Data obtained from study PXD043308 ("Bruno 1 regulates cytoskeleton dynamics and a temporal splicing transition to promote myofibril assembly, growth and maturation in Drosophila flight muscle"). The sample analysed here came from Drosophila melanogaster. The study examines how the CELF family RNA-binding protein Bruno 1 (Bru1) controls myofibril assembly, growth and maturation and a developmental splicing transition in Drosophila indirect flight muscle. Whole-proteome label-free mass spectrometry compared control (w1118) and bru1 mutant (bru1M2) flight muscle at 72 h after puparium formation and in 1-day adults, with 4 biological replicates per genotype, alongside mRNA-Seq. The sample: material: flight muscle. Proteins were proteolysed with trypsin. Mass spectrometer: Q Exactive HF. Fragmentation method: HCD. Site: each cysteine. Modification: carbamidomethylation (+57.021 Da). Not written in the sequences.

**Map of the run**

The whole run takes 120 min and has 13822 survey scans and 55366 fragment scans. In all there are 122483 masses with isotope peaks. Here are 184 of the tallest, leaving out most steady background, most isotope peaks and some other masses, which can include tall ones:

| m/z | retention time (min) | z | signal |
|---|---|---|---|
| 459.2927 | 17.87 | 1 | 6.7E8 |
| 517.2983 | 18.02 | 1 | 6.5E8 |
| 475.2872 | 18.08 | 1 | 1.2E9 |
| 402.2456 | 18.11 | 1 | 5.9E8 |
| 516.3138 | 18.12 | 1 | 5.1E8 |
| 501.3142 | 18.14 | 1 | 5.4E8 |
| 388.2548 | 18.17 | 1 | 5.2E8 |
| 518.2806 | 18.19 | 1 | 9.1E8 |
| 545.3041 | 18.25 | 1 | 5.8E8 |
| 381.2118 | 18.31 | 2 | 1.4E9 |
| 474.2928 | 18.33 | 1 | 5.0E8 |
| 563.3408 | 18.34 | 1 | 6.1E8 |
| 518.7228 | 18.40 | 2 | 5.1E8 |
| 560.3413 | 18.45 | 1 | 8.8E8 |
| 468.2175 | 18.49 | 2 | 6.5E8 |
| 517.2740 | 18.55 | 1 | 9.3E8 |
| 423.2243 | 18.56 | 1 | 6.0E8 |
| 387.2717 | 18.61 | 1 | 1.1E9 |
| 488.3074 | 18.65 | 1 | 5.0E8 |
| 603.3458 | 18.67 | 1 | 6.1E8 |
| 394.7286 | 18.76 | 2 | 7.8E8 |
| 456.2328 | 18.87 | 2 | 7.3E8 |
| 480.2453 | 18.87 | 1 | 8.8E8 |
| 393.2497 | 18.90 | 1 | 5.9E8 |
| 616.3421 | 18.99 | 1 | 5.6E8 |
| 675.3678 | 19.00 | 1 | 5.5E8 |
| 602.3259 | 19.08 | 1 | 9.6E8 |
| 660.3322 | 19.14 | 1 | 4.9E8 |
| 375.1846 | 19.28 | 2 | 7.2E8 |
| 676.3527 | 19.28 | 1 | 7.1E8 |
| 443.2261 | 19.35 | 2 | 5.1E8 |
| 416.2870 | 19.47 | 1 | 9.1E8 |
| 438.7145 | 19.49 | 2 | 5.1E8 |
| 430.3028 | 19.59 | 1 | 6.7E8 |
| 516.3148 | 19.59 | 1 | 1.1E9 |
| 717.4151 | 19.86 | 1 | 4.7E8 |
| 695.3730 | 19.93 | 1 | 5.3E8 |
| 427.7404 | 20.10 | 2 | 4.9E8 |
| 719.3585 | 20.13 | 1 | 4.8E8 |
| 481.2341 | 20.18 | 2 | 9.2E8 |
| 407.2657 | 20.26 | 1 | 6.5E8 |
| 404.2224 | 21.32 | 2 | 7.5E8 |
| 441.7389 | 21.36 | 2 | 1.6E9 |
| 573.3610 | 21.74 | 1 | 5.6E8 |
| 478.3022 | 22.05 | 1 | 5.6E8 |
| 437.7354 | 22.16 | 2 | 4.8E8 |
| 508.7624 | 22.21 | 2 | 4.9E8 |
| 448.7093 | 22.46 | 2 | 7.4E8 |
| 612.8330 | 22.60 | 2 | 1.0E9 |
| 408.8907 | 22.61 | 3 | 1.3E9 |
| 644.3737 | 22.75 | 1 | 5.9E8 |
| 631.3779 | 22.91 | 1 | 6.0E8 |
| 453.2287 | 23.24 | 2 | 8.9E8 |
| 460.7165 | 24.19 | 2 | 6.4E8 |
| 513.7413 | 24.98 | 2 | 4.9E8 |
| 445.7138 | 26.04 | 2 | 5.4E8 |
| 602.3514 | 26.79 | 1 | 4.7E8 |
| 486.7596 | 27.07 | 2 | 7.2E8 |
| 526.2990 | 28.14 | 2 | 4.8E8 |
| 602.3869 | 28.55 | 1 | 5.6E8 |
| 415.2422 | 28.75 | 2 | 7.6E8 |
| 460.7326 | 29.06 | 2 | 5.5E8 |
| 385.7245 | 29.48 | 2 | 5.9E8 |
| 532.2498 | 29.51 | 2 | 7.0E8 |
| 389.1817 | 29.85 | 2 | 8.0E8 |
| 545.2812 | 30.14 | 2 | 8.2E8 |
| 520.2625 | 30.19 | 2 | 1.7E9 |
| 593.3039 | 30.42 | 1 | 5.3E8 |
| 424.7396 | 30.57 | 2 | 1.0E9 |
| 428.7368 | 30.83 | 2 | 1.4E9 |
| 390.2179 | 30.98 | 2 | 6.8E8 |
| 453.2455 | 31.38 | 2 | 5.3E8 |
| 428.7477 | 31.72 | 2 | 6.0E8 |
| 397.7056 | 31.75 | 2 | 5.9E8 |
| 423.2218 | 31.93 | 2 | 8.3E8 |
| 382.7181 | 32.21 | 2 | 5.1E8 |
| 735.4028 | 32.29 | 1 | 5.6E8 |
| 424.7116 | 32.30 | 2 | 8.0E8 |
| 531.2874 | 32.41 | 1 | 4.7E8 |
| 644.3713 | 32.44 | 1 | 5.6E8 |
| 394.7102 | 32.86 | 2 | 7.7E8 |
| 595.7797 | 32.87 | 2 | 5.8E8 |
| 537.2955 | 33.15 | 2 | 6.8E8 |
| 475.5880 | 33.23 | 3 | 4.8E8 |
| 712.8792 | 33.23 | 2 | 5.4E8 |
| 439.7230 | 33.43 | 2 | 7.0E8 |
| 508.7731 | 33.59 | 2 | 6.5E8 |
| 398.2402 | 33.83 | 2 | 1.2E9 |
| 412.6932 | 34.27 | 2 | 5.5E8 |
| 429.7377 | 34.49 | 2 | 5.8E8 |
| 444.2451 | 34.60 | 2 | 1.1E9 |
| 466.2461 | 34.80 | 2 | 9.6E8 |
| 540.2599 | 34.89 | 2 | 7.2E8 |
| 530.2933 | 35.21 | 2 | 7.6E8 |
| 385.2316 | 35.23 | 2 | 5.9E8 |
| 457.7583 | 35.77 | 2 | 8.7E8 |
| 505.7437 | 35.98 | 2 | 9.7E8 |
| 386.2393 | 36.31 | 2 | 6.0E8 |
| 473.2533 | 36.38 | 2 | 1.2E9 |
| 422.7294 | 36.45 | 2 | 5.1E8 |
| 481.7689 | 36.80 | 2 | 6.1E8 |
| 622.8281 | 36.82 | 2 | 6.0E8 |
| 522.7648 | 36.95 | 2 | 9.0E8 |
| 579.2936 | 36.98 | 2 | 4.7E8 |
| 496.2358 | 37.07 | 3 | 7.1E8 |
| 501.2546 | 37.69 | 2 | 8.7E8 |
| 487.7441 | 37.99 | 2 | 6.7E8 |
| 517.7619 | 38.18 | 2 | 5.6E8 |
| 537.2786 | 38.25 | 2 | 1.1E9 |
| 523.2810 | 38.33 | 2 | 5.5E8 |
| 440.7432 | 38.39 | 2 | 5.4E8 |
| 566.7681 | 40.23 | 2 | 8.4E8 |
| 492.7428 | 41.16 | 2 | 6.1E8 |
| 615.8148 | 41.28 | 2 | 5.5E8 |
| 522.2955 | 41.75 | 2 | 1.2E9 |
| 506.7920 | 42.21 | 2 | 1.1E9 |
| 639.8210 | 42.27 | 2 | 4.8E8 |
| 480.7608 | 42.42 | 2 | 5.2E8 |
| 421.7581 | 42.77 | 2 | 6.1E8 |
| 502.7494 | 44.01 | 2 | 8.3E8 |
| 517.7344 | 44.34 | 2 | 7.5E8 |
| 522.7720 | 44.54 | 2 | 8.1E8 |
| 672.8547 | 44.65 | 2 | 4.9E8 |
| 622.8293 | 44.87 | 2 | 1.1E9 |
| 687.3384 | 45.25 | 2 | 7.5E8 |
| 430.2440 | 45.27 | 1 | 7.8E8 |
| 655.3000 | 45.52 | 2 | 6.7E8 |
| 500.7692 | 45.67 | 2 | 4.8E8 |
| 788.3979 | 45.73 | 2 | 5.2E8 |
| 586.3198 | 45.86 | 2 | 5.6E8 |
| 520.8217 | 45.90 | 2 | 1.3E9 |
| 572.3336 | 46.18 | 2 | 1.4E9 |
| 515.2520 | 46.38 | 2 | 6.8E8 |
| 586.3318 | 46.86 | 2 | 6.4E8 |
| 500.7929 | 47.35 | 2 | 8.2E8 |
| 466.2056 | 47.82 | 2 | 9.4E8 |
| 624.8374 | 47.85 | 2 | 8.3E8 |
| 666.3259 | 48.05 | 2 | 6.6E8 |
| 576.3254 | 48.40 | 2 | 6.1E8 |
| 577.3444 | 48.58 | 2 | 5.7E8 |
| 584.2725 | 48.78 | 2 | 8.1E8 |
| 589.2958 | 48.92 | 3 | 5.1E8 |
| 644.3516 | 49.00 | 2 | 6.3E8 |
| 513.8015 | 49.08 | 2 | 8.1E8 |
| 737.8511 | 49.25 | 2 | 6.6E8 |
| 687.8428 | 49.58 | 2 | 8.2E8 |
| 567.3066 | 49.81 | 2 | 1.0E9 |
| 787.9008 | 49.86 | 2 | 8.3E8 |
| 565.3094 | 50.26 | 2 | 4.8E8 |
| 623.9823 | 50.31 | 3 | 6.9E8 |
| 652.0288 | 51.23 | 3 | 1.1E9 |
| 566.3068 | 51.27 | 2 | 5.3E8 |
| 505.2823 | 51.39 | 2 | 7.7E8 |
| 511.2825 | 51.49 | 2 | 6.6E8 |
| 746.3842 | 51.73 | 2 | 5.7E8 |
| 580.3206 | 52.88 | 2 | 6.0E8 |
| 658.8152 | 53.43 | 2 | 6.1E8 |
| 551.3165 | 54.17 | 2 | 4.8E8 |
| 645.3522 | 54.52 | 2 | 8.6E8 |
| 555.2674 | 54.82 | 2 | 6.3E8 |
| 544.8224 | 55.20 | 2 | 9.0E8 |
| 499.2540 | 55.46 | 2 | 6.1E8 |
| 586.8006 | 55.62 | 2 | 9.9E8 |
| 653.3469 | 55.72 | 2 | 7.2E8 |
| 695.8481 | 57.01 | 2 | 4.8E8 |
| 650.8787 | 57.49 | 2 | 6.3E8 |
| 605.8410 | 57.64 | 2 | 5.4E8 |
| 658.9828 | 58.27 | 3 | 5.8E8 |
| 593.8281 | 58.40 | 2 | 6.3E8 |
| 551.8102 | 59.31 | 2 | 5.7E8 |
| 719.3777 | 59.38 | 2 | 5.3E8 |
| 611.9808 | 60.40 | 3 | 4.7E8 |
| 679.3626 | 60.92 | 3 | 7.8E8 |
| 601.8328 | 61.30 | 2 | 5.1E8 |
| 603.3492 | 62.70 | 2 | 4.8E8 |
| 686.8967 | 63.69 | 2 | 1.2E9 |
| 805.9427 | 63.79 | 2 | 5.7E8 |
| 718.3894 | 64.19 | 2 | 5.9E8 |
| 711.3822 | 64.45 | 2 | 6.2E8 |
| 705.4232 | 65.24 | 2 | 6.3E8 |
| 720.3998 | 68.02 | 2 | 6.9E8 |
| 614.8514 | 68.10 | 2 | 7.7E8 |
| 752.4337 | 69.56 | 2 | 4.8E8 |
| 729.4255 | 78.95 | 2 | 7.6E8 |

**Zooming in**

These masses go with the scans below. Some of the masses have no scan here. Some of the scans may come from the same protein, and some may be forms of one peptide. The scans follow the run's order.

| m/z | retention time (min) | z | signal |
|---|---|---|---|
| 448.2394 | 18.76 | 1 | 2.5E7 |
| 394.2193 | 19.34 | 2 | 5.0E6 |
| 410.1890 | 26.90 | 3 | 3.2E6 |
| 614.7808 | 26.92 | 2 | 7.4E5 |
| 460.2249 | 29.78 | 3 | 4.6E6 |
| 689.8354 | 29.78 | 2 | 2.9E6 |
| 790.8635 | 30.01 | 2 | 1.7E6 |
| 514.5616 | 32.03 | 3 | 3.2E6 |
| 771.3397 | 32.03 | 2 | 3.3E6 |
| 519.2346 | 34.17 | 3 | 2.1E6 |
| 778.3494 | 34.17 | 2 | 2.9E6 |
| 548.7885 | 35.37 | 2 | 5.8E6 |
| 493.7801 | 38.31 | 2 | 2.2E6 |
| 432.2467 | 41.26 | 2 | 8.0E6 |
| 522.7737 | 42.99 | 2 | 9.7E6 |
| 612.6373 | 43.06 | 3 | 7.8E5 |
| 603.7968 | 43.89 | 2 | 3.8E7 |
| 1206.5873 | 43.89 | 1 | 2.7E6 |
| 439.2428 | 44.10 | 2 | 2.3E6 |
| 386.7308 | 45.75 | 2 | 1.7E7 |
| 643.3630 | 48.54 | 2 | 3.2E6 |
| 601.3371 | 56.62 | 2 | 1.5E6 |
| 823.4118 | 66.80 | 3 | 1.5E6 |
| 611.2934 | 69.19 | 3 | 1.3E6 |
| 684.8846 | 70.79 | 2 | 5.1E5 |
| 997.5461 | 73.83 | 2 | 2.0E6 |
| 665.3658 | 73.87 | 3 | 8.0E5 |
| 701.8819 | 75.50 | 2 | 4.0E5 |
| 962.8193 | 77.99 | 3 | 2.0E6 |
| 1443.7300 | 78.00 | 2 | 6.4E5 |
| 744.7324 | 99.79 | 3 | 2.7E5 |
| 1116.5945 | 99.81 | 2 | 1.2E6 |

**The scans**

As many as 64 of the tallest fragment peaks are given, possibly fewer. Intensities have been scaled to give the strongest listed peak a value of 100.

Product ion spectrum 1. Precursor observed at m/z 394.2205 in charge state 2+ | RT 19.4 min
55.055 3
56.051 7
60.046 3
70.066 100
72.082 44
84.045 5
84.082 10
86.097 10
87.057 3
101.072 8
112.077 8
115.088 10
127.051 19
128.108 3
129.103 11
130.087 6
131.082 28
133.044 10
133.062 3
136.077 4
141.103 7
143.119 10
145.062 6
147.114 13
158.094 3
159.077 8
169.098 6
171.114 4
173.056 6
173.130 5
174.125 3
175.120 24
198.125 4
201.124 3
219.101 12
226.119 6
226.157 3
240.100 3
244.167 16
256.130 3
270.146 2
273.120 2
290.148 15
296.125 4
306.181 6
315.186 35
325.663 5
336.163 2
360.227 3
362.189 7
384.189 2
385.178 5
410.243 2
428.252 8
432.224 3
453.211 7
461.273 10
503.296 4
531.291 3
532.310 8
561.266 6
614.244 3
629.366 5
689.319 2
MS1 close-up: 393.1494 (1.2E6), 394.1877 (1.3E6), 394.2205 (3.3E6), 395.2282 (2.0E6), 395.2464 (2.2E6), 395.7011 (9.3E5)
Ion assignments: 147.114 (y_1 +K), 360.227 (y_4 +GGV), 461.273 (y_5 +T), 532.310 (y_6 +A), 629.366 (y_7 +P), 315.186 (y_7(2+)), 159.077 (b_2 +SA), 256.130 (b_3 +P), 129.103 (y_1-H2O), 130.087 (y_1-NH3), 306.181 (y_7-H2O(2+)), 60.046 (a_1), 131.082 (a_2), 141.103 (int AP-CO), 169.098 (int AP), 270.146 (int PAT), 384.189 (int PATGG), 70.066 (Imm-P), 72.082 (Imm-V), 84.082 (Imm-K-NH3)
Best hit: SAPATGGVK, probability 99%
Protein: Histone H3 (His3, P02299)

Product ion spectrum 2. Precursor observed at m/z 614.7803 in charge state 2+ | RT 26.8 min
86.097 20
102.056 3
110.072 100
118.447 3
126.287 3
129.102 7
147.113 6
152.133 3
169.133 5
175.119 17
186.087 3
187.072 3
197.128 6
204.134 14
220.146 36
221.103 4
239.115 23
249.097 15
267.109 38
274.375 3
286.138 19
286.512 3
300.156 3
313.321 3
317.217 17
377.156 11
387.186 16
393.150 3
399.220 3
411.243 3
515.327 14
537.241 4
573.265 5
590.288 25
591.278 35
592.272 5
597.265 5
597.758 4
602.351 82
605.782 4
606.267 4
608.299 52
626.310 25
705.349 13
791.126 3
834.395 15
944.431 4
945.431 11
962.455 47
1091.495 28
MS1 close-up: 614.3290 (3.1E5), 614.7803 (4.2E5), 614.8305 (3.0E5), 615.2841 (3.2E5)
Ion assignments: 175.119 (y_1 +R), 411.243 (y_3 +HV), 705.349 (y_5 +YM), 834.395 (y_6 +E), 962.455 (y_7 +Q), 1091.495 (y_8 +E), 267.109 (b_2 +HE), 945.431 (y_7-NH3), 537.241 (y_8-H2O(2+)), 249.097 (b_2-H2O), 377.156 (b_3-H2O), 239.115 (a_2), 606.267 (prec-NH3(2+)), 102.056 (Imm-E), 110.072 (Imm-H)
Best hit: HEQEYMHVR, probability 99%
Protein: CHOp24, isoform A (CHOp24, Q9W4K0)

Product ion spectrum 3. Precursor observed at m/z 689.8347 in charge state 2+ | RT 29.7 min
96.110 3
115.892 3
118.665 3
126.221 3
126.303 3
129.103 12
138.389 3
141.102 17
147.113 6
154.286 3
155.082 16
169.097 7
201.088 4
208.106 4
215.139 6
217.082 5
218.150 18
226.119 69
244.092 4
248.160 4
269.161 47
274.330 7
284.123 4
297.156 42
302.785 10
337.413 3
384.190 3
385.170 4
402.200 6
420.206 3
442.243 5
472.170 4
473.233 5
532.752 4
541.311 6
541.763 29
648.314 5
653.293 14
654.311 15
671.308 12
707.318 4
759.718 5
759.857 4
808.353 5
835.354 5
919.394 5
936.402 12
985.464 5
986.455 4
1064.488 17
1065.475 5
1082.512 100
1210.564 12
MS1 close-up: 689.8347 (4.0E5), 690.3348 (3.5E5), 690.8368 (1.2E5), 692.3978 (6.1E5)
Ion assignments: 147.113 (y_1 +K), 248.160 (y_2 +T), 442.243 (y_4 +GH), 541.311 (y_5 +V), 985.464 (y_9), 1082.512 (y_10 +P), 541.763 (y_10(2+)), 1210.564 (y_12 +GA), 654.311 (y_13(2+) +P), 169.097 (b_2 +AP), 226.119 (b_3 +G), 297.156 (b_4 +A), 129.103 (y_1-H2O), 532.752 (y_10-H2O(2+)), 208.106 (b_3-H2O), 141.102 (a_2), 269.161 (a_4), 155.082 (int PG), 284.123 (int PGE)
Best hit: APGAPGEEEVGHTK, probability 99%
Protein: CHOp24, isoform A (CHOp24, Q9W4K0)

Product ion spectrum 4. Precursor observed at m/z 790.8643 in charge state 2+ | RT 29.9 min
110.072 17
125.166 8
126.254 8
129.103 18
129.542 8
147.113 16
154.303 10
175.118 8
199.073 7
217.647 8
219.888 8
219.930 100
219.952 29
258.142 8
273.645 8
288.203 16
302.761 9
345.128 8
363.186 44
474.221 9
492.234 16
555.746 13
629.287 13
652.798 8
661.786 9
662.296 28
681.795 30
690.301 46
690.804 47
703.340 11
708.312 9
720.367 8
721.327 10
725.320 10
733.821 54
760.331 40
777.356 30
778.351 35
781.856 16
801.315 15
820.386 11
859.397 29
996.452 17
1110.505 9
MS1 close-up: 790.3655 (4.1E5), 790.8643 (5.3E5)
Ion assignments: 147.113 (y_1 +K), 363.186 (y_3 +SE), 492.234 (y_4 +E), 629.287 (y_5 +H), 760.331 (y_6 +M), 859.397 (y_7 +V), 996.452 (y_8 +H), 1110.505 (y_9 +N), 555.746 (y_9(2+)), 661.786 (y_11(2+) +PD), 690.301 (y_12(2+) +G), 733.821 (y_13(2+) +S), 258.142 (b_3 +ISG), 721.327 (b_7), 820.386 (b_8 +V), 652.798 (b_12(2+)), 129.103 (y_1-H2O), 474.221 (y_4-H2O), 681.795 (y_12-NH3(2+)), 725.320 (y_13-NH3(2+)), 708.312 (b_13-H2O(2+)), 781.856 (prec-NH3(2+)), 110.072 (Imm-H), 690.804 (y_12(2+) iso1)
Best hit: ISGPDNHVMHESEK via the M+1 peak, probability 99%
Protein: CHOp24, isoform A (CHOp24, Q9W4K0)

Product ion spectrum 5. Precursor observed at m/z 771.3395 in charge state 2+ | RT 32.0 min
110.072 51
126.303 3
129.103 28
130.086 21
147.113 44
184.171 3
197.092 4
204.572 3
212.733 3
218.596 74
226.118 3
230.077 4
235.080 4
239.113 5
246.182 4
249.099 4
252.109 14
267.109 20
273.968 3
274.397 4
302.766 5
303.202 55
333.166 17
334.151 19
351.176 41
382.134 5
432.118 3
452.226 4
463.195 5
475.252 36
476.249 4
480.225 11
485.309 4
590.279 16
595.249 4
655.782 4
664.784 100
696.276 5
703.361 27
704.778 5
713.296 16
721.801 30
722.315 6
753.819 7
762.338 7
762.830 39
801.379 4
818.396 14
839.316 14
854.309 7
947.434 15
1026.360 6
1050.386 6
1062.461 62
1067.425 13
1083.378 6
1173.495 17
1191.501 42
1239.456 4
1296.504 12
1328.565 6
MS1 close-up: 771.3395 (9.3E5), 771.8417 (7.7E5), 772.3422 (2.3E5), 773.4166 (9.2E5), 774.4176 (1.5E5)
Ion assignments: 147.113 (y_1 +K), 246.182 (y_2 +V), 303.202 (y_3 +G), 475.252 (y_5 +GD), 590.279 (y_6 +D), 703.361 (y_7 +L), 818.396 (y_8 +D), 947.434 (y_9 +E), 1062.461 (y_10 +D), 1191.501 (y_11 +E), 1328.565 (y_12 +H), 664.784 (y_12(2+)), 721.801 (y_13(2+) +N), 351.176 (b_3 +VNH), 480.225 (b_4 +E), 595.249 (b_5 +D), 839.316 (b_7 +ED), 1067.425 (b_9 +LD), 1296.504 (b_12 +GDG), 129.103 (y_1-H2O), 130.086 (y_1-NH3), 1173.495 (y_11-H2O), 655.782 (y_12-H2O(2+)), 713.296 (y_13-NH3(2+)), 197.092 (b_2-NH3), 333.166 (b_3-H2O), 334.151 (b_3-NH3), 463.195 (b_4-NH3), 452.226 (a_4), 762.338 (prec-H2O(2+)), 762.830 (prec-NH3(2+)), 230.077 (int GDG), 239.113 (int HE-CO), 249.099 (int HE-H2O), 252.109 (int NH), 267.109 (int HE), 382.134 (int HED), 110.072 (Imm-H)
Best hit: VNHEDEDLDGDGVK, probability 99%
Protein: RE20510p (tmn, Q8I0D4)

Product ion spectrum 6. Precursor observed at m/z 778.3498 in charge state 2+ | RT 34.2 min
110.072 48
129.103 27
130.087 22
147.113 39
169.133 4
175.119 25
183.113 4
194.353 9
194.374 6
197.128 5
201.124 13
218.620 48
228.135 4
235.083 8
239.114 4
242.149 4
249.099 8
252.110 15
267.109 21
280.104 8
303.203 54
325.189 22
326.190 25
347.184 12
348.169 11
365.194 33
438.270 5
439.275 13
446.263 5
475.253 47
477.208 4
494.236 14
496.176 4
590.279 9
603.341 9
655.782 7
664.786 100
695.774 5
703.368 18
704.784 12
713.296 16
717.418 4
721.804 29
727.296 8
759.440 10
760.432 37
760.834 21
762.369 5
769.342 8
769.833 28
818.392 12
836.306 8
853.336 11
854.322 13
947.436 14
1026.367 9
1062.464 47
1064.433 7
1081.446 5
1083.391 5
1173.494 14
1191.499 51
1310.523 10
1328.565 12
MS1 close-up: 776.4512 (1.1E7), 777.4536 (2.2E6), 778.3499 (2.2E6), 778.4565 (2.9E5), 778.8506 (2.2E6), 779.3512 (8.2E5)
Ion assignments: 147.113 (y_1 +K), 303.203 (y_3 +GV), 475.253 (y_5 +GD), 590.279 (y_6 +D), 703.368 (y_7 +L), 818.392 (y_8 +D), 947.436 (y_9 +E), 1062.464 (y_10 +D), 1191.499 (y_11 +E), 1328.565 (y_12 +H), 664.786 (y_12(2+)), 721.804 (y_13(2+) +N), 228.135 (b_2 +IN), 365.194 (b_3 +H), 494.236 (b_4 +E), 853.336 (b_7 +DED), 1081.446 (b_9 +LD), 1310.523 (b_12 +GDG), 129.103 (y_1-H2O), 130.087 (y_1-NH3), 1173.494 (y_11-H2O), 655.782 (y_12-H2O(2+)), 713.296 (y_13-NH3(2+)), 347.184 (b_3-H2O), 348.169 (b_3-NH3), 477.208 (b_4-NH3), 836.306 (b_7-NH3), 769.342 (prec-H2O(2+)), 769.833 (prec-NH3(2+)), 239.114 (int HE-CO), 249.099 (int HE-H2O), 252.110 (int NH), 267.109 (int HE), 496.176 (int NHED), 110.072 (Imm-H)
Best hit: INHEDEDLDGDGVK, probability 99%
Protein: RE20510p (tmn, Q8I0D4)

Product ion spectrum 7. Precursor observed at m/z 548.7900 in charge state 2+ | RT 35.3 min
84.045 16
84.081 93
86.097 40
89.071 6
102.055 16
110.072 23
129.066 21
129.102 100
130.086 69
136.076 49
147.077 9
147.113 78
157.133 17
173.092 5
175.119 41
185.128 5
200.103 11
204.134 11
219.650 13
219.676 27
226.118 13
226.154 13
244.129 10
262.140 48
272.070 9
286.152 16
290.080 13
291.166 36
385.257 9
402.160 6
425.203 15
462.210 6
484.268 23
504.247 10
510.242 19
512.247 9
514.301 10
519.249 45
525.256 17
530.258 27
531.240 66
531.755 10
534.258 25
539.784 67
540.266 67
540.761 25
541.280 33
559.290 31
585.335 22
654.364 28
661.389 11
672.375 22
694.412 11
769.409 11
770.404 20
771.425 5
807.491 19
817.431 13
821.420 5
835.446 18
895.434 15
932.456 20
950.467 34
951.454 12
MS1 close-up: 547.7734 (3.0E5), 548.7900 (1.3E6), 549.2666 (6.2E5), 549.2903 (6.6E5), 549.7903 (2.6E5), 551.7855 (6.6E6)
Ion assignments: no ion series assigned
Best hit: no peptide assigned

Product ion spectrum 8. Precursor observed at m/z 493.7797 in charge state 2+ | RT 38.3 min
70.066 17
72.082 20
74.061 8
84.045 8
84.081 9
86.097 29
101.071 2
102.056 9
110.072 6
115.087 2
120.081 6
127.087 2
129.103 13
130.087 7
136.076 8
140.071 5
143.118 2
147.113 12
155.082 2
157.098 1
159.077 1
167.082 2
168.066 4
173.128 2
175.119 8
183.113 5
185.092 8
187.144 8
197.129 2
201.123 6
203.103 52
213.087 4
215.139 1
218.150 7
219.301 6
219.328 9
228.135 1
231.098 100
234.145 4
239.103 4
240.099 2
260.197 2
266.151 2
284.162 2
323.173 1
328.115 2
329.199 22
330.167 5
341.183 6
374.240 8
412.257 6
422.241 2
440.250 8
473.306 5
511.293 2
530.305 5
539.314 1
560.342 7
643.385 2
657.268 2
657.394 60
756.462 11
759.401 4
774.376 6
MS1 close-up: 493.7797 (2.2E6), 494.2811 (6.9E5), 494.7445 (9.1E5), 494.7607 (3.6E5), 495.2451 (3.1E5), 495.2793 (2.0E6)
Ion assignments: 147.113 (y_1 +K), 218.150 (y_2 +A), 374.240 (y_4 +GV), 473.306 (y_5 +V), 560.342 (y_6 +S), 657.394 (y_7 +P), 329.199 (y_7(2+)), 756.462 (y_8 +V), 231.098 (b_2 +TE), 330.167 (b_3 +V), 129.103 (y_1-H2O), 130.087 (y_1-NH3), 201.123 (y_2-NH3), 213.087 (b_2-H2O), 74.061 (a_1), 203.103 (a_2), 157.098 (int VG), 167.082 (int PS-H2O), 185.092 (int PS), 197.129 (int VP), 228.135 (int GVA), 266.151 (int VPS-H2O), 284.162 (int VPS), 341.183 (int PSVG), 440.250 (int PSVGV), 70.066 (Imm-P), 72.082 (Imm-V), 84.045 (Imm-E-H2O), 84.081 (Imm-K-NH3), 102.056 (Imm-E)
Best hit: TEVPSVGVAK, probability 99%
Protein: LD12946p (MSBP, Q9VXM4)

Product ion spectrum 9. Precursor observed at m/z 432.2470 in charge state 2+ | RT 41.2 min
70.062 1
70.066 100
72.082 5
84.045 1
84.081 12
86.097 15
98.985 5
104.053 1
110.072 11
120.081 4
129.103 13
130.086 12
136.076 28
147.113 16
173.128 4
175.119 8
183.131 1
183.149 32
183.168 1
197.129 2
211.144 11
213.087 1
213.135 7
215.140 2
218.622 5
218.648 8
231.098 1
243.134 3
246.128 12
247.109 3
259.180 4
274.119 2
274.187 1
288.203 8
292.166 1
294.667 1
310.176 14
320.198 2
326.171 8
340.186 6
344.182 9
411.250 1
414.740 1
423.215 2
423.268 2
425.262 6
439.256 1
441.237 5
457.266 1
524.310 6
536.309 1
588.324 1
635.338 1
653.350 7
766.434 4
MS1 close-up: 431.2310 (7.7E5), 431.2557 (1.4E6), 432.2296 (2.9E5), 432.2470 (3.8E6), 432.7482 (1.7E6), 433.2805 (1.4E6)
Ion assignments: 147.113 (y_1 +K), 310.176 (y_2 +Y), 524.310 (y_4 +TL), 653.350 (y_5 +E), 766.434 (y_6 +L), 211.144 (b_2 +PL), 340.186 (b_3 +E), 441.237 (b_4 +T), 129.103 (y_1-H2O), 130.086 (y_1-NH3), 292.166 (y_2-H2O), 635.338 (y_5-H2O), 536.309 (b_5-H2O), 183.149 (a_2), 197.129 (int TL-H2O), 213.087 (int ET-H2O), 215.140 (int TL), 231.098 (int ET), 243.134 (int LE), 326.171 (int LET-H2O), 344.182 (int LET), 457.266 (int LETL), 70.066 (Imm-P), 84.045 (Imm-E-H2O), 84.081 (Imm-K-NH3), 86.097 (Imm-L/I), 136.076 (Imm-Y)
Best hit: PLETLYK, probability 95%
Protein: RE20510p (tmn, Q8I0D4)

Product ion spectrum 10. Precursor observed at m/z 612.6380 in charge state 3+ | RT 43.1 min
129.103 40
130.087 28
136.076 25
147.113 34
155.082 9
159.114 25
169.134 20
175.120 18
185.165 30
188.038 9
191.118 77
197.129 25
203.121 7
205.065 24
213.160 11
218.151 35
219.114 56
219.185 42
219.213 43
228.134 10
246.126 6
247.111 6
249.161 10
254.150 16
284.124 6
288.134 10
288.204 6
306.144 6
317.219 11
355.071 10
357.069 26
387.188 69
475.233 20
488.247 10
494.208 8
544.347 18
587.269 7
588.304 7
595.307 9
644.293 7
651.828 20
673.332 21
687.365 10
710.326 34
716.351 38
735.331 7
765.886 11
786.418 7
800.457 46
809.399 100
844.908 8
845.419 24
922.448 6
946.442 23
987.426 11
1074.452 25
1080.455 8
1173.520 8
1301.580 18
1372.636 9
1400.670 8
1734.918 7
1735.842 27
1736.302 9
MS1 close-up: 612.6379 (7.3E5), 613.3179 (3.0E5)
Ion assignments: 147.113 (y_1 +K), 218.151 (y_2 +A), 317.219 (y_3 +V), 159.114 (y_3(2+)), 544.347 (y_5 +VQ), 651.828 (y_11(2+)), 716.351 (y_12(2+) +E), 765.886 (y_13(2+) +V), 809.399 (y_14(2+) +S), 219.114 (b_2 +FA), 306.144 (b_3 +S), 129.103 (y_1-H2O), 130.087 (y_1-NH3), 288.134 (b_3-H2O), 191.118 (a_2), 387.188 (int ASVE)
Best hit: FASVETCRPEDVQVAK, probability 99%
Protein: alpha-glucosidase (CD98hc, A0A0B4KGE4)

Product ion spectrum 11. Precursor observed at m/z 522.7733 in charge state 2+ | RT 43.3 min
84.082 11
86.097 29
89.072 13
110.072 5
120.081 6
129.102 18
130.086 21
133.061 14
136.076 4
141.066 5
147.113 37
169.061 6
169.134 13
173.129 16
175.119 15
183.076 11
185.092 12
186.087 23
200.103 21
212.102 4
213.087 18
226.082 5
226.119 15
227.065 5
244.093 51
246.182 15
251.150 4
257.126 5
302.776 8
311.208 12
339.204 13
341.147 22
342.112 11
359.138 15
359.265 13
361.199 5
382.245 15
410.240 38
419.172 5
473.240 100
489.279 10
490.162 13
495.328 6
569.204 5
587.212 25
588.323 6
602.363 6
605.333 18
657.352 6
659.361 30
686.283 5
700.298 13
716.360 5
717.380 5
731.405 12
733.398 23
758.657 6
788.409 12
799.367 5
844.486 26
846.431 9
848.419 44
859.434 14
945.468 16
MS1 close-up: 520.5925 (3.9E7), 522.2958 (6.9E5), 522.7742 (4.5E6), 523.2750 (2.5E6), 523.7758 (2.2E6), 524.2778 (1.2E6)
Ion assignments: 147.113 (y_1 +K), 246.182 (y_2 +V), 359.265 (y_3 +I), 605.333 (y_5 +MD), 733.398 (y_6 +Q), 848.419 (y_7 +D), 945.468 (y_8 +P), 473.240 (y_8(2+)), 686.283 (b_6), 799.367 (b_7 +I), 129.102 (y_1-H2O), 130.086 (y_1-NH3), 716.360 (y_6-NH3), 169.134 (a_2), 341.147 (int PDQ), 490.162 (int DQMD), 587.212 (int PDQMD), 700.298 (int PDQMDI), 84.082 (Imm-K-NH3), 86.097 (Imm-L/I)
Best hit: VPDQMDIVK, probability 99%
Protein: Small ribosomal subunit protein eS19A (RpS19a, P39018)
Looks chimeric with: ANAEAQVWR, charge 2, m/z 522.77; its peaks: 175.119 (y_1), 186.087 (b_2), 257.126 (b_3), 361.199 (y_2), 588.323 (y_4), 659.361 (y_5), 788.409 (y_6)

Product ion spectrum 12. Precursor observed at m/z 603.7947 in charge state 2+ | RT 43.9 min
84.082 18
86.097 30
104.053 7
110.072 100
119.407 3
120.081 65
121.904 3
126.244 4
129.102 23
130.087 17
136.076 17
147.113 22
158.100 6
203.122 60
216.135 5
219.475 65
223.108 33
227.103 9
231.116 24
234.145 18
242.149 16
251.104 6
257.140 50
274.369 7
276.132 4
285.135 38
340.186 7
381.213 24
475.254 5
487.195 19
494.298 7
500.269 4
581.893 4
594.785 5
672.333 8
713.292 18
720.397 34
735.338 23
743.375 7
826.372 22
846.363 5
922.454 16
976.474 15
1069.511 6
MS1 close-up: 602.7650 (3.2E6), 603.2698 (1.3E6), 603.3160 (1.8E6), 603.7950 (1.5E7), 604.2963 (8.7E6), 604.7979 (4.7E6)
Ion assignments: 147.113 (y_1 +K), 234.145 (y_2 +S), 381.213 (y_3 +F), 494.298 (y_4 +I), 720.397 (y_6 +PE), 922.454 (y_8 +SD), 1069.511 (y_9 +F), 285.135 (b_2 +HF), 487.195 (b_4 +SD), 713.292 (b_6 +PE), 826.372 (b_7 +I), 129.102 (y_1-H2O), 130.087 (y_1-NH3), 216.135 (y_2-H2O), 257.140 (a_2), 594.785 (prec-H2O(2+)), 227.103 (int PE), 340.186 (int PEI), 84.082 (Imm-K-NH3), 86.097 (Imm-L/I), 110.072 (Imm-H), 120.081 (Imm-F)
Best hit: HFSDPEIFSK, probability 99%
Protein: RE20510p (tmn, Q8I0D4)

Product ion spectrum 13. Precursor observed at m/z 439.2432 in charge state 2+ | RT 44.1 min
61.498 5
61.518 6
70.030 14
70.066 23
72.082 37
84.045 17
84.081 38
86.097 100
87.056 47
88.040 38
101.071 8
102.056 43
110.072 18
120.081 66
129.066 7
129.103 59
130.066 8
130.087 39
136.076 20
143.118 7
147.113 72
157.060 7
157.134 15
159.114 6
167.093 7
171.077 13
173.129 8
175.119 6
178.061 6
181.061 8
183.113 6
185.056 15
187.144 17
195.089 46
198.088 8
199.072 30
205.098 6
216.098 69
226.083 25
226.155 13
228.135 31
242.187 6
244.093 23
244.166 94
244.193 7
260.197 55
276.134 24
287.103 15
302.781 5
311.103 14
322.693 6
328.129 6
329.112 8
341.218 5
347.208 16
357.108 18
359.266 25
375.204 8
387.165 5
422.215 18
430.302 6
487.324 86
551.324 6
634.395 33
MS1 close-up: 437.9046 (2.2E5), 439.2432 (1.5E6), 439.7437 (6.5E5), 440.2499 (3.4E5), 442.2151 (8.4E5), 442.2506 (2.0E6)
Ion assignments: 147.113 (y_1 +K), 260.197 (y_2 +L), 359.266 (y_3 +V), 430.302 (y_4 +A), 487.324 (y_5 +G), 244.166 (y_5(2+)), 634.395 (y_6 +F), 244.093 (b_2 +NE), 129.103 (y_1-H2O), 130.087 (y_1-NH3), 242.187 (y_2-H2O), 226.083 (b_2-H2O), 87.056 (a_1), 216.098 (a_2), 101.071 (int GA-CO), 129.066 (int GA), 205.098 (int FG), 228.135 (int GAV), 276.134 (int FGA), 341.218 (int GAVL), 375.204 (int FGAV), 72.082 (Imm-V), 84.045 (Imm-E-H2O), 84.081 (Imm-K-NH3), 86.097 (Imm-L/I), 102.056 (Imm-E), 120.081 (Imm-F)
Best hit: NEFGAVLK, probability 99%
Protein: alpha-glucosidase (CD98hc, A0A0B4KGE4)

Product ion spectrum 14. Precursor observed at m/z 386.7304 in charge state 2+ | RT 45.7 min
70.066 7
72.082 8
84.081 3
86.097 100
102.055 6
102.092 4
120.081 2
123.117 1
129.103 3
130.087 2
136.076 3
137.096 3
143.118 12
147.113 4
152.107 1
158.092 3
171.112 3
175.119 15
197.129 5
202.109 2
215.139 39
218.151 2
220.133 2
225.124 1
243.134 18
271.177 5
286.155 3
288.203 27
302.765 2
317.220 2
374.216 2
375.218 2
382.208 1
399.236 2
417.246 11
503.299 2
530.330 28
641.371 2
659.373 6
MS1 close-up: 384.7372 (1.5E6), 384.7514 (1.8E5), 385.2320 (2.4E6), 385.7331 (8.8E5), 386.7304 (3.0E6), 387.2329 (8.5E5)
Ion assignments: 147.113 (y_1 +K), 218.151 (y_2 +A), 417.246 (y_4 +AQ), 530.330 (y_5 +L), 243.134 (b_2 +EL), 129.103 (y_1-H2O), 130.087 (y_1-NH3), 399.236 (y_4-H2O), 225.124 (b_2-H2O), 102.055 (a_1), 215.139 (a_2), 84.081 (Imm-K-NH3), 86.097 (Imm-L/I)
Best hit: ELLAQAK, probability 65%
Protein: EG:BACR37P7.8 protein (EG:BACR37P7.8, Q9W5G7), if the peptide is right

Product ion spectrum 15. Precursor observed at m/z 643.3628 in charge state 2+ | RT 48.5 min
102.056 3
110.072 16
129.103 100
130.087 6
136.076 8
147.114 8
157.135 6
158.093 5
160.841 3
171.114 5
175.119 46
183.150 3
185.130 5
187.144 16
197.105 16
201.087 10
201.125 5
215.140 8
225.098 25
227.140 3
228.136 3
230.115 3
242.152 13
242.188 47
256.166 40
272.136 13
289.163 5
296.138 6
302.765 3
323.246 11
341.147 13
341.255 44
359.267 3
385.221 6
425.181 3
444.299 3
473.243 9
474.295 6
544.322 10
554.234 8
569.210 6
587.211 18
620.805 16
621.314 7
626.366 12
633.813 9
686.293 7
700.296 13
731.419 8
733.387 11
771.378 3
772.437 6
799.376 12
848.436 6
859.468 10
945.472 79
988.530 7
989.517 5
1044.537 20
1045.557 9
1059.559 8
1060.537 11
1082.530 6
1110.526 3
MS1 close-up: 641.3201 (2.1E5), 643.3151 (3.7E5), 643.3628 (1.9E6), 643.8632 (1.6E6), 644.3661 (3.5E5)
Relative to scan 11, this peptide measures about 241.18 Da heavier. Recurring here: that scan's y_1, y_3, y_6, y_8 and y_8(2+).
Ion assignments: 147.114 (y_1 +K), 359.267 (y_3 +IV), 474.295 (y_4 +D), 733.387 (y_6 +QM), 945.472 (y_8 +PD), 473.243 (y_8(2+)), 1044.537 (y_9 +V), 242.188 (b_2 +LK), 341.255 (b_3 +V), 129.103 (y_1-H2O), 130.087 (y_1-NH3), 323.246 (b_3-H2O), 341.147 (int PDQ), 587.211 (int PDQMD), 700.296 (int PDQMDI)
Best hit: LKVPDQMDIVK, probability 99%
Protein: Small ribosomal subunit protein eS19A (RpS19a, P39018)

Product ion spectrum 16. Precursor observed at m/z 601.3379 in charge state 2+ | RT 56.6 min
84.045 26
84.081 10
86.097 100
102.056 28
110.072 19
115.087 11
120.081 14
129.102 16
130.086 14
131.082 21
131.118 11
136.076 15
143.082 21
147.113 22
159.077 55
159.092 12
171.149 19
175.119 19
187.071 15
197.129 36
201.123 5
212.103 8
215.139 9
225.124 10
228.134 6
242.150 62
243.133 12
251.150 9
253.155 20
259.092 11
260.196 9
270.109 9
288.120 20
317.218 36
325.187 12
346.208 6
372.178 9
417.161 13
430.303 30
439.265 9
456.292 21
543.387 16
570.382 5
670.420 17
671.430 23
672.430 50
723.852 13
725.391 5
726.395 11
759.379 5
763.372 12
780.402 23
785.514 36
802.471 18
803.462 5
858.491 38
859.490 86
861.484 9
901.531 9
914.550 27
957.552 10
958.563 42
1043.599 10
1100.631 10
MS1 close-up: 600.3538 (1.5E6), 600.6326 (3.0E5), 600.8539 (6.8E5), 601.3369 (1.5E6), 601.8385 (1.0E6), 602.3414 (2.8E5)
Ion assignments: no ion series assigned
Best hit: no peptide assigned

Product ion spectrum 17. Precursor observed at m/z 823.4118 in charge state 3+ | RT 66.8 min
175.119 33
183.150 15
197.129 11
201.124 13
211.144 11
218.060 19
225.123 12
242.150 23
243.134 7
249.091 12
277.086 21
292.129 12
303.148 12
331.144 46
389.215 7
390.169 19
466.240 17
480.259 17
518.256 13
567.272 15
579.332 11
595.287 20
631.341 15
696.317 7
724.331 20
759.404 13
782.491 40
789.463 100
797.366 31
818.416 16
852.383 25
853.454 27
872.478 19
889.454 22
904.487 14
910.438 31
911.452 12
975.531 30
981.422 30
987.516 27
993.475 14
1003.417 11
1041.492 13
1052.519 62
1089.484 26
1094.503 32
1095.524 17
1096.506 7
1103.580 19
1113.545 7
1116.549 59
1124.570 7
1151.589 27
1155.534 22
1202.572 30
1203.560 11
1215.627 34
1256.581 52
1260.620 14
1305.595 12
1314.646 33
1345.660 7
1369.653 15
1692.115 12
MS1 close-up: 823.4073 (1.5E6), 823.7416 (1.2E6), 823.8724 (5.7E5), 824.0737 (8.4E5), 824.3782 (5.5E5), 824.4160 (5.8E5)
Ion assignments: 175.119 (y_1 +R), 480.259 (y_4 +AFS), 579.332 (y_5 +V), 789.463 (y_7 +PL), 904.487 (y_8 +D), 975.531 (y_9 +A), 1103.580 (y_10 +Q), 889.454 (y_16(2+)), 1089.484 (b_10), 1202.572 (b_11 +L), 1095.524 (b_20-NH3(2+))
Best hit: TASYMHGNLNLYQADPLVAFSR, probability 90%
Protein: alpha-glucosidase (CD98hc, A0A0B4KGE4)

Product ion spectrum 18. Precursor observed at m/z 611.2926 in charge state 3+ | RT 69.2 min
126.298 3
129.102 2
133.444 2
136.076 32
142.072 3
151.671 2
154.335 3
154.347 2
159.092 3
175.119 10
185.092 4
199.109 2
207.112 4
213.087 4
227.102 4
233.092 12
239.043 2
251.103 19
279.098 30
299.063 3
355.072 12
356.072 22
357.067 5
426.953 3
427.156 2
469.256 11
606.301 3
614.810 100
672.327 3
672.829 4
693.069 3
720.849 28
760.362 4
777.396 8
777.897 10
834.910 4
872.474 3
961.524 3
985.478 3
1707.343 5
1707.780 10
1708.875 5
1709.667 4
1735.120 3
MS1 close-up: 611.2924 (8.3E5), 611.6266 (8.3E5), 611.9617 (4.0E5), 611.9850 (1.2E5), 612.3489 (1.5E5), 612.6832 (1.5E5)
Ion assignments: 175.119 (y_1 +R), 469.256 (y_3 +FF), 614.810 (y_9(2+)), 672.327 (y_10(2+) +D), 720.849 (y_11(2+) +P), 777.396 (y_12(2+) +L), 834.910 (y_13(2+) +D), 279.098 (b_2 +YD), 985.478 (y_7-NH3), 606.301 (y_9-NH3(2+)), 251.103 (a_2), 185.092 (int PD-CO), 199.109 (int PE-CO), 213.087 (int PD), 227.102 (int PE), 760.362 (int PEVYRD), 136.076 (Imm-Y), 672.829 (y_10(2+) iso1), 777.897 (y_12(2+) iso1)
Best hit: YDLPDPEVYRDFFR, probability 99%
Protein: RE20510p (tmn, Q8I0D4)

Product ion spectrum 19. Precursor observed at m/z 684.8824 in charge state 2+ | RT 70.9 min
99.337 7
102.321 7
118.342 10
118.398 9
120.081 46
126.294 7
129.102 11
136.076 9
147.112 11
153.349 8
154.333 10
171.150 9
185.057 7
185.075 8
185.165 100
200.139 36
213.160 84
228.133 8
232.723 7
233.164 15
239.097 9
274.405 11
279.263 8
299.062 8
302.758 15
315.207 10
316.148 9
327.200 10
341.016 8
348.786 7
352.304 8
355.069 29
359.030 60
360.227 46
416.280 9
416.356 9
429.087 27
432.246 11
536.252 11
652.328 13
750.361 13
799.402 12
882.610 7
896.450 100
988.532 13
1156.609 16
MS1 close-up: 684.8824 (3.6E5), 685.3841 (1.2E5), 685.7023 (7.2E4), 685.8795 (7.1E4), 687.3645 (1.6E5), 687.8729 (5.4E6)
Ion assignments: 147.112 (y_1 +K), 432.246 (y_4 +AVD), 652.328 (y_6 +GY), 799.402 (y_7 +F), 896.450 (y_8 +P), 1156.609 (y_10 +FL), 213.160 (b_2 +IV), 360.227 (b_3 +F), 129.102 (y_1-H2O), 185.165 (a_2), 536.252 (int PFGYA), 120.081 (Imm-F), 136.076 (Imm-Y)
Best hit: IVFLPFGYAVDK, probability 99%
Protein: Angiotensin-converting enzyme-related protein (Acer, Q9VLJ6)

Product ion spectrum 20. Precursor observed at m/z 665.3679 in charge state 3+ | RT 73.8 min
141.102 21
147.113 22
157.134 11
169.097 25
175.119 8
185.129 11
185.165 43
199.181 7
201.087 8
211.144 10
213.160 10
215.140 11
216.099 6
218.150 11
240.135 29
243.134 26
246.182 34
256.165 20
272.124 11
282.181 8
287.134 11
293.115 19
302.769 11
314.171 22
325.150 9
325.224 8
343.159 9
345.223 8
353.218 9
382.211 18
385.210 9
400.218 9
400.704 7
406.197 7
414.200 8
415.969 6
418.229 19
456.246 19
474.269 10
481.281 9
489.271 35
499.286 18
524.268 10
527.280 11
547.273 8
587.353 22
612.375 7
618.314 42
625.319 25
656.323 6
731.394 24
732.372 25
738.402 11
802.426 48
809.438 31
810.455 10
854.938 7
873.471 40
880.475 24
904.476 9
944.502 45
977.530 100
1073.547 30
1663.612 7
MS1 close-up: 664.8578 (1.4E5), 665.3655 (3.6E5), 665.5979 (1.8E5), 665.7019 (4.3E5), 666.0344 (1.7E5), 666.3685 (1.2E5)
Ion assignments: 147.113 (y_1 +K), 246.182 (y_2 +V), 524.268 (y_4 +YD), 625.319 (y_5 +T), 738.402 (y_6 +L), 809.438 (y_7 +A), 880.475 (y_8 +A), 977.530 (y_9 +P), 489.271 (y_9(2+)), 213.160 (b_2 +LV), 499.286 (b_6), 612.375 (b_7 +I), 904.476 (b_9 +YE), 282.181 (b_3-H2O), 353.218 (b_4-H2O), 481.281 (b_6-H2O), 185.165 (a_2), 216.099 (int SAG), 240.135 (int PAA), 287.134 (int SAGA), 406.197 (int IYE)
Best hit: LVSAGAIYELPAALTYDVK, probability 99%
Protein: alpha-glucosidase (CD98hc, A0A0B4KGE4)
Looks chimeric with: AALEAAAIAEAEAK, charge 2, m/z 664.85; its peaks: 218.150 (y_2), 256.165 (b_3), 385.210 (b_4), 418.229 (y_4), 456.246 (b_5), 527.280 (b_6), 547.273 (y_5), 731.394 (y_7), 802.426 (y_8), 873.471 (y_9), 944.502 (y_10), 1073.547 (y_11)

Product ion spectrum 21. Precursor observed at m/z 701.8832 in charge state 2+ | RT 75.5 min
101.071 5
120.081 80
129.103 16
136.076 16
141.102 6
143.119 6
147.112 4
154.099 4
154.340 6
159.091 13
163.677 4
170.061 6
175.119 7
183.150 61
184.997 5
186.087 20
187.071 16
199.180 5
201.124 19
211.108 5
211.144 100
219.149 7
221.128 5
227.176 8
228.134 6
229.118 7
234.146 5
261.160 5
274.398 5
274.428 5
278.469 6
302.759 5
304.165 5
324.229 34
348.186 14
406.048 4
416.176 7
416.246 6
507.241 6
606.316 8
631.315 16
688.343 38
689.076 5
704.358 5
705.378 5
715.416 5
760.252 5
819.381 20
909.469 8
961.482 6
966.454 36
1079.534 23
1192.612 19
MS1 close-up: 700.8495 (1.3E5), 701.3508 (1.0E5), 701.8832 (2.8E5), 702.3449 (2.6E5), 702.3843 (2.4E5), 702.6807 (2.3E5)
Ion assignments: 147.112 (y_1 +K), 261.160 (y_3 +GG), 348.186 (y_4 +S), 631.315 (y_6 +PW), 688.343 (y_7 +G), 819.381 (y_8 +M), 966.454 (y_9 +F), 1079.534 (y_10 +L), 1192.612 (y_11 +I), 211.144 (b_2 +PL), 324.229 (b_3 +I), 715.416 (b_6 +LFM), 129.103 (y_1-H2O), 183.150 (a_2), 199.180 (int LI-CO), 227.176 (int LI), 120.081 (Imm-F), 159.091 (Imm-W)
Best hit: PLILFMGPWSGGK, probability 99%
Protein: RE20510p (tmn, Q8I0D4)

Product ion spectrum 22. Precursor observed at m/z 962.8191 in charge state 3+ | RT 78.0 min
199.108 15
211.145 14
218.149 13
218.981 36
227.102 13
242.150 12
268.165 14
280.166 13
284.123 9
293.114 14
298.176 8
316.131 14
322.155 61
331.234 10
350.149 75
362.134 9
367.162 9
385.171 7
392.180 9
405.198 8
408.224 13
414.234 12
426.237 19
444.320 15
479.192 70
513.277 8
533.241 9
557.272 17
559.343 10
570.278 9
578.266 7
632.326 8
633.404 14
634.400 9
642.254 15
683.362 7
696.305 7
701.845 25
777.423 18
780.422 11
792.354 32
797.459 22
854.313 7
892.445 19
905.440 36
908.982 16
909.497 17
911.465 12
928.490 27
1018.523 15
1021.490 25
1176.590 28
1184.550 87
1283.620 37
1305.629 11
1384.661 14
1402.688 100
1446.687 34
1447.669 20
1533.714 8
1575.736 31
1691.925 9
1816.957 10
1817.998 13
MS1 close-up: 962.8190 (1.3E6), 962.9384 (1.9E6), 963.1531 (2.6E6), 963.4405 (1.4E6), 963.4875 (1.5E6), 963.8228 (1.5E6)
Ion assignments: 405.198 (y_3 +EEK), 632.326 (y_5 +NL), 792.354 (y_6 +C), 905.440 (y_7 +I), 1018.523 (y_8 +I), 1176.590 (y_10 +GT), 1305.629 (y_11 +E), 1402.688 (y_12 +P), 701.845 (y_12(2+)), 1533.714 (y_13 +M), 414.234 (b_4), 797.459 (b_8), 928.490 (b_9 +M), 268.165 (b_3-H2O), 780.422 (b_8-NH3), 911.465 (b_9-NH3), 280.166 (int PLS-H2O), 284.123 (int PEG), 298.176 (int PLS), 385.171 (int PEGT), 426.237 (int PLSQ), 557.272 (int PLSQM)
Best hit: ATLQIGNVMPLSQMPEGTIICNLEEK, probability 90%
Protein: Large ribosomal subunit protein uL2 (RpL8, Q9V3G1)
Looks chimeric with: YWEYVYEDSMDLIAK, charge 2, m/z 962.93; its peaks: 218.149 (y_2), 331.234 (y_3), 350.149 (b_2), 444.320 (y_4), 479.192 (b_3), 559.343 (y_5), 642.254 (b_4), 892.445 (y_8), 1021.490 (y_9), 1184.550 (y_10), 1283.620 (y_11), 1446.687 (y_12)

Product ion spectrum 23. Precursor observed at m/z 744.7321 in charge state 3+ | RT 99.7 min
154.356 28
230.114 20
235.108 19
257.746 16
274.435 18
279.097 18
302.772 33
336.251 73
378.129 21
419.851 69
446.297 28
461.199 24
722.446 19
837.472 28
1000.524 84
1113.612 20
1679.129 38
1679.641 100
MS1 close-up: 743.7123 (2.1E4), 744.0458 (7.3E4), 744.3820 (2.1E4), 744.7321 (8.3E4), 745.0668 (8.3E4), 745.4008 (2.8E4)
Ion assignments: 446.297 (y_4), 722.446 (y_6 +YL), 837.472 (y_7 +D), 1000.524 (y_8 +Y), 1113.612 (y_9 +L), 230.114 (b_2 +QT), 461.199 (b_4-NH3)
Best hit: QTTFLSGLGDVLYDYLSIVK, probability 90%
Protein: alpha-glucosidase (CD98hc, A0A0B4KGE4)

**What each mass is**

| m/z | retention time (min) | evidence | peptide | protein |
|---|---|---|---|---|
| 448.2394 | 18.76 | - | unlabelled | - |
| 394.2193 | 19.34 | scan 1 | SAPATGGVK | His3 |
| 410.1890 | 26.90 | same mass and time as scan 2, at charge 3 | HEQEYMHVR | CHOp24 |
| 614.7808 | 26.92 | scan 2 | HEQEYMHVR | CHOp24 |
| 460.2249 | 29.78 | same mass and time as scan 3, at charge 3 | APGAPGEEEVGHTK | CHOp24 |
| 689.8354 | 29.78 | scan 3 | APGAPGEEEVGHTK | CHOp24 |
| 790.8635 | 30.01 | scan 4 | ISGPDNHVMHESEK via the M+1 peak | CHOp24 |
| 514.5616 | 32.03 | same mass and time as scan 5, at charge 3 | VNHEDEDLDGDGVK | tmn |
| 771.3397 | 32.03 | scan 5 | VNHEDEDLDGDGVK | tmn |
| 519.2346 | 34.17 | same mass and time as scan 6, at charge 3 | INHEDEDLDGDGVK | tmn |
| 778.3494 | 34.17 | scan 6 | INHEDEDLDGDGVK | tmn |
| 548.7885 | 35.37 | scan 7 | unlabelled | - |
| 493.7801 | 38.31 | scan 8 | TEVPSVGVAK | MSBP |
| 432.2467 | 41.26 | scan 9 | PLETLYK | tmn |
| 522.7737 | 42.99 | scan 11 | VPDQMDIVK | RpS19a |
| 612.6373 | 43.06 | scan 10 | FASVETCRPEDVQVAK | CD98hc |
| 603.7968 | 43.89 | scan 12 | HFSDPEIFSK | tmn |
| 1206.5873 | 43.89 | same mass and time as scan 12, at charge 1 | HFSDPEIFSK | tmn |
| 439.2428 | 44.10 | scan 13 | NEFGAVLK | CD98hc |
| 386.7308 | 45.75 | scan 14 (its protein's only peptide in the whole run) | ELLAQAK (uncertain) | EG:BACR37P7.8, if the peptide is right (rests on one peptide) |
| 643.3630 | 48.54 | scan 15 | LKVPDQMDIVK | RpS19a |
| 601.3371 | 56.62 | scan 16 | unlabelled | - |
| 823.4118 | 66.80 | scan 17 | TASYMHGNLNLYQADPLVAFSR | CD98hc |
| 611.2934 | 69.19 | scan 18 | YDLPDPEVYRDFFR | tmn |
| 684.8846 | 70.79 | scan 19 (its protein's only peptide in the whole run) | IVFLPFGYAVDK | Acer (rests on one peptide) |
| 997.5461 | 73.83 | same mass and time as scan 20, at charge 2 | LVSAGAIYELPAALTYDVK | CD98hc |
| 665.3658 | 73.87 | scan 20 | LVSAGAIYELPAALTYDVK | CD98hc |
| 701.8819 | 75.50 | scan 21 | PLILFMGPWSGGK | tmn |
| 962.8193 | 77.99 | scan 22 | ATLQIGNVMPLSQMPEGTIICNLEEK | RpL8 |
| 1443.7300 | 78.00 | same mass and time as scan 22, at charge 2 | ATLQIGNVMPLSQMPEGTIICNLEEK | RpL8 |
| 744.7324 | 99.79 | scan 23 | QTTFLSGLGDVLYDYLSIVK | CD98hc |
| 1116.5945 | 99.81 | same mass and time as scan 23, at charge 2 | QTTFLSGLGDVLYDYLSIVK | CD98hc |

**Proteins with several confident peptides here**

- Scans 2, 3 and 4: 3 peptides of CHOp24, isoform A (CHOp24, Q9W4K0). These scans cover residues 65-78, 123-136 and 153-161 of its 208 residues.
- Scans 5, 6, 9, 12, 18 and 21: 6 peptides of RE20510p (tmn, Q8I0D4). These scans cover residues 227-240, 253-266, 549-555, 563-585 and 870-883 of its 952 residues.
- Scans 10, 13, 17, 20 and 23: 5 peptides of alpha-glucosidase (CD98hc, A0A0B4KGE4). These scans cover residues 190-205, 207-225, 327-334, 384-403 and 527-548 of its 629 residues.
- Scans 11 and 15: 2 peptides of Small ribosomal subunit protein eS19A (RpS19a, P39018). These scans cover residues 28-38 of its 156 residues.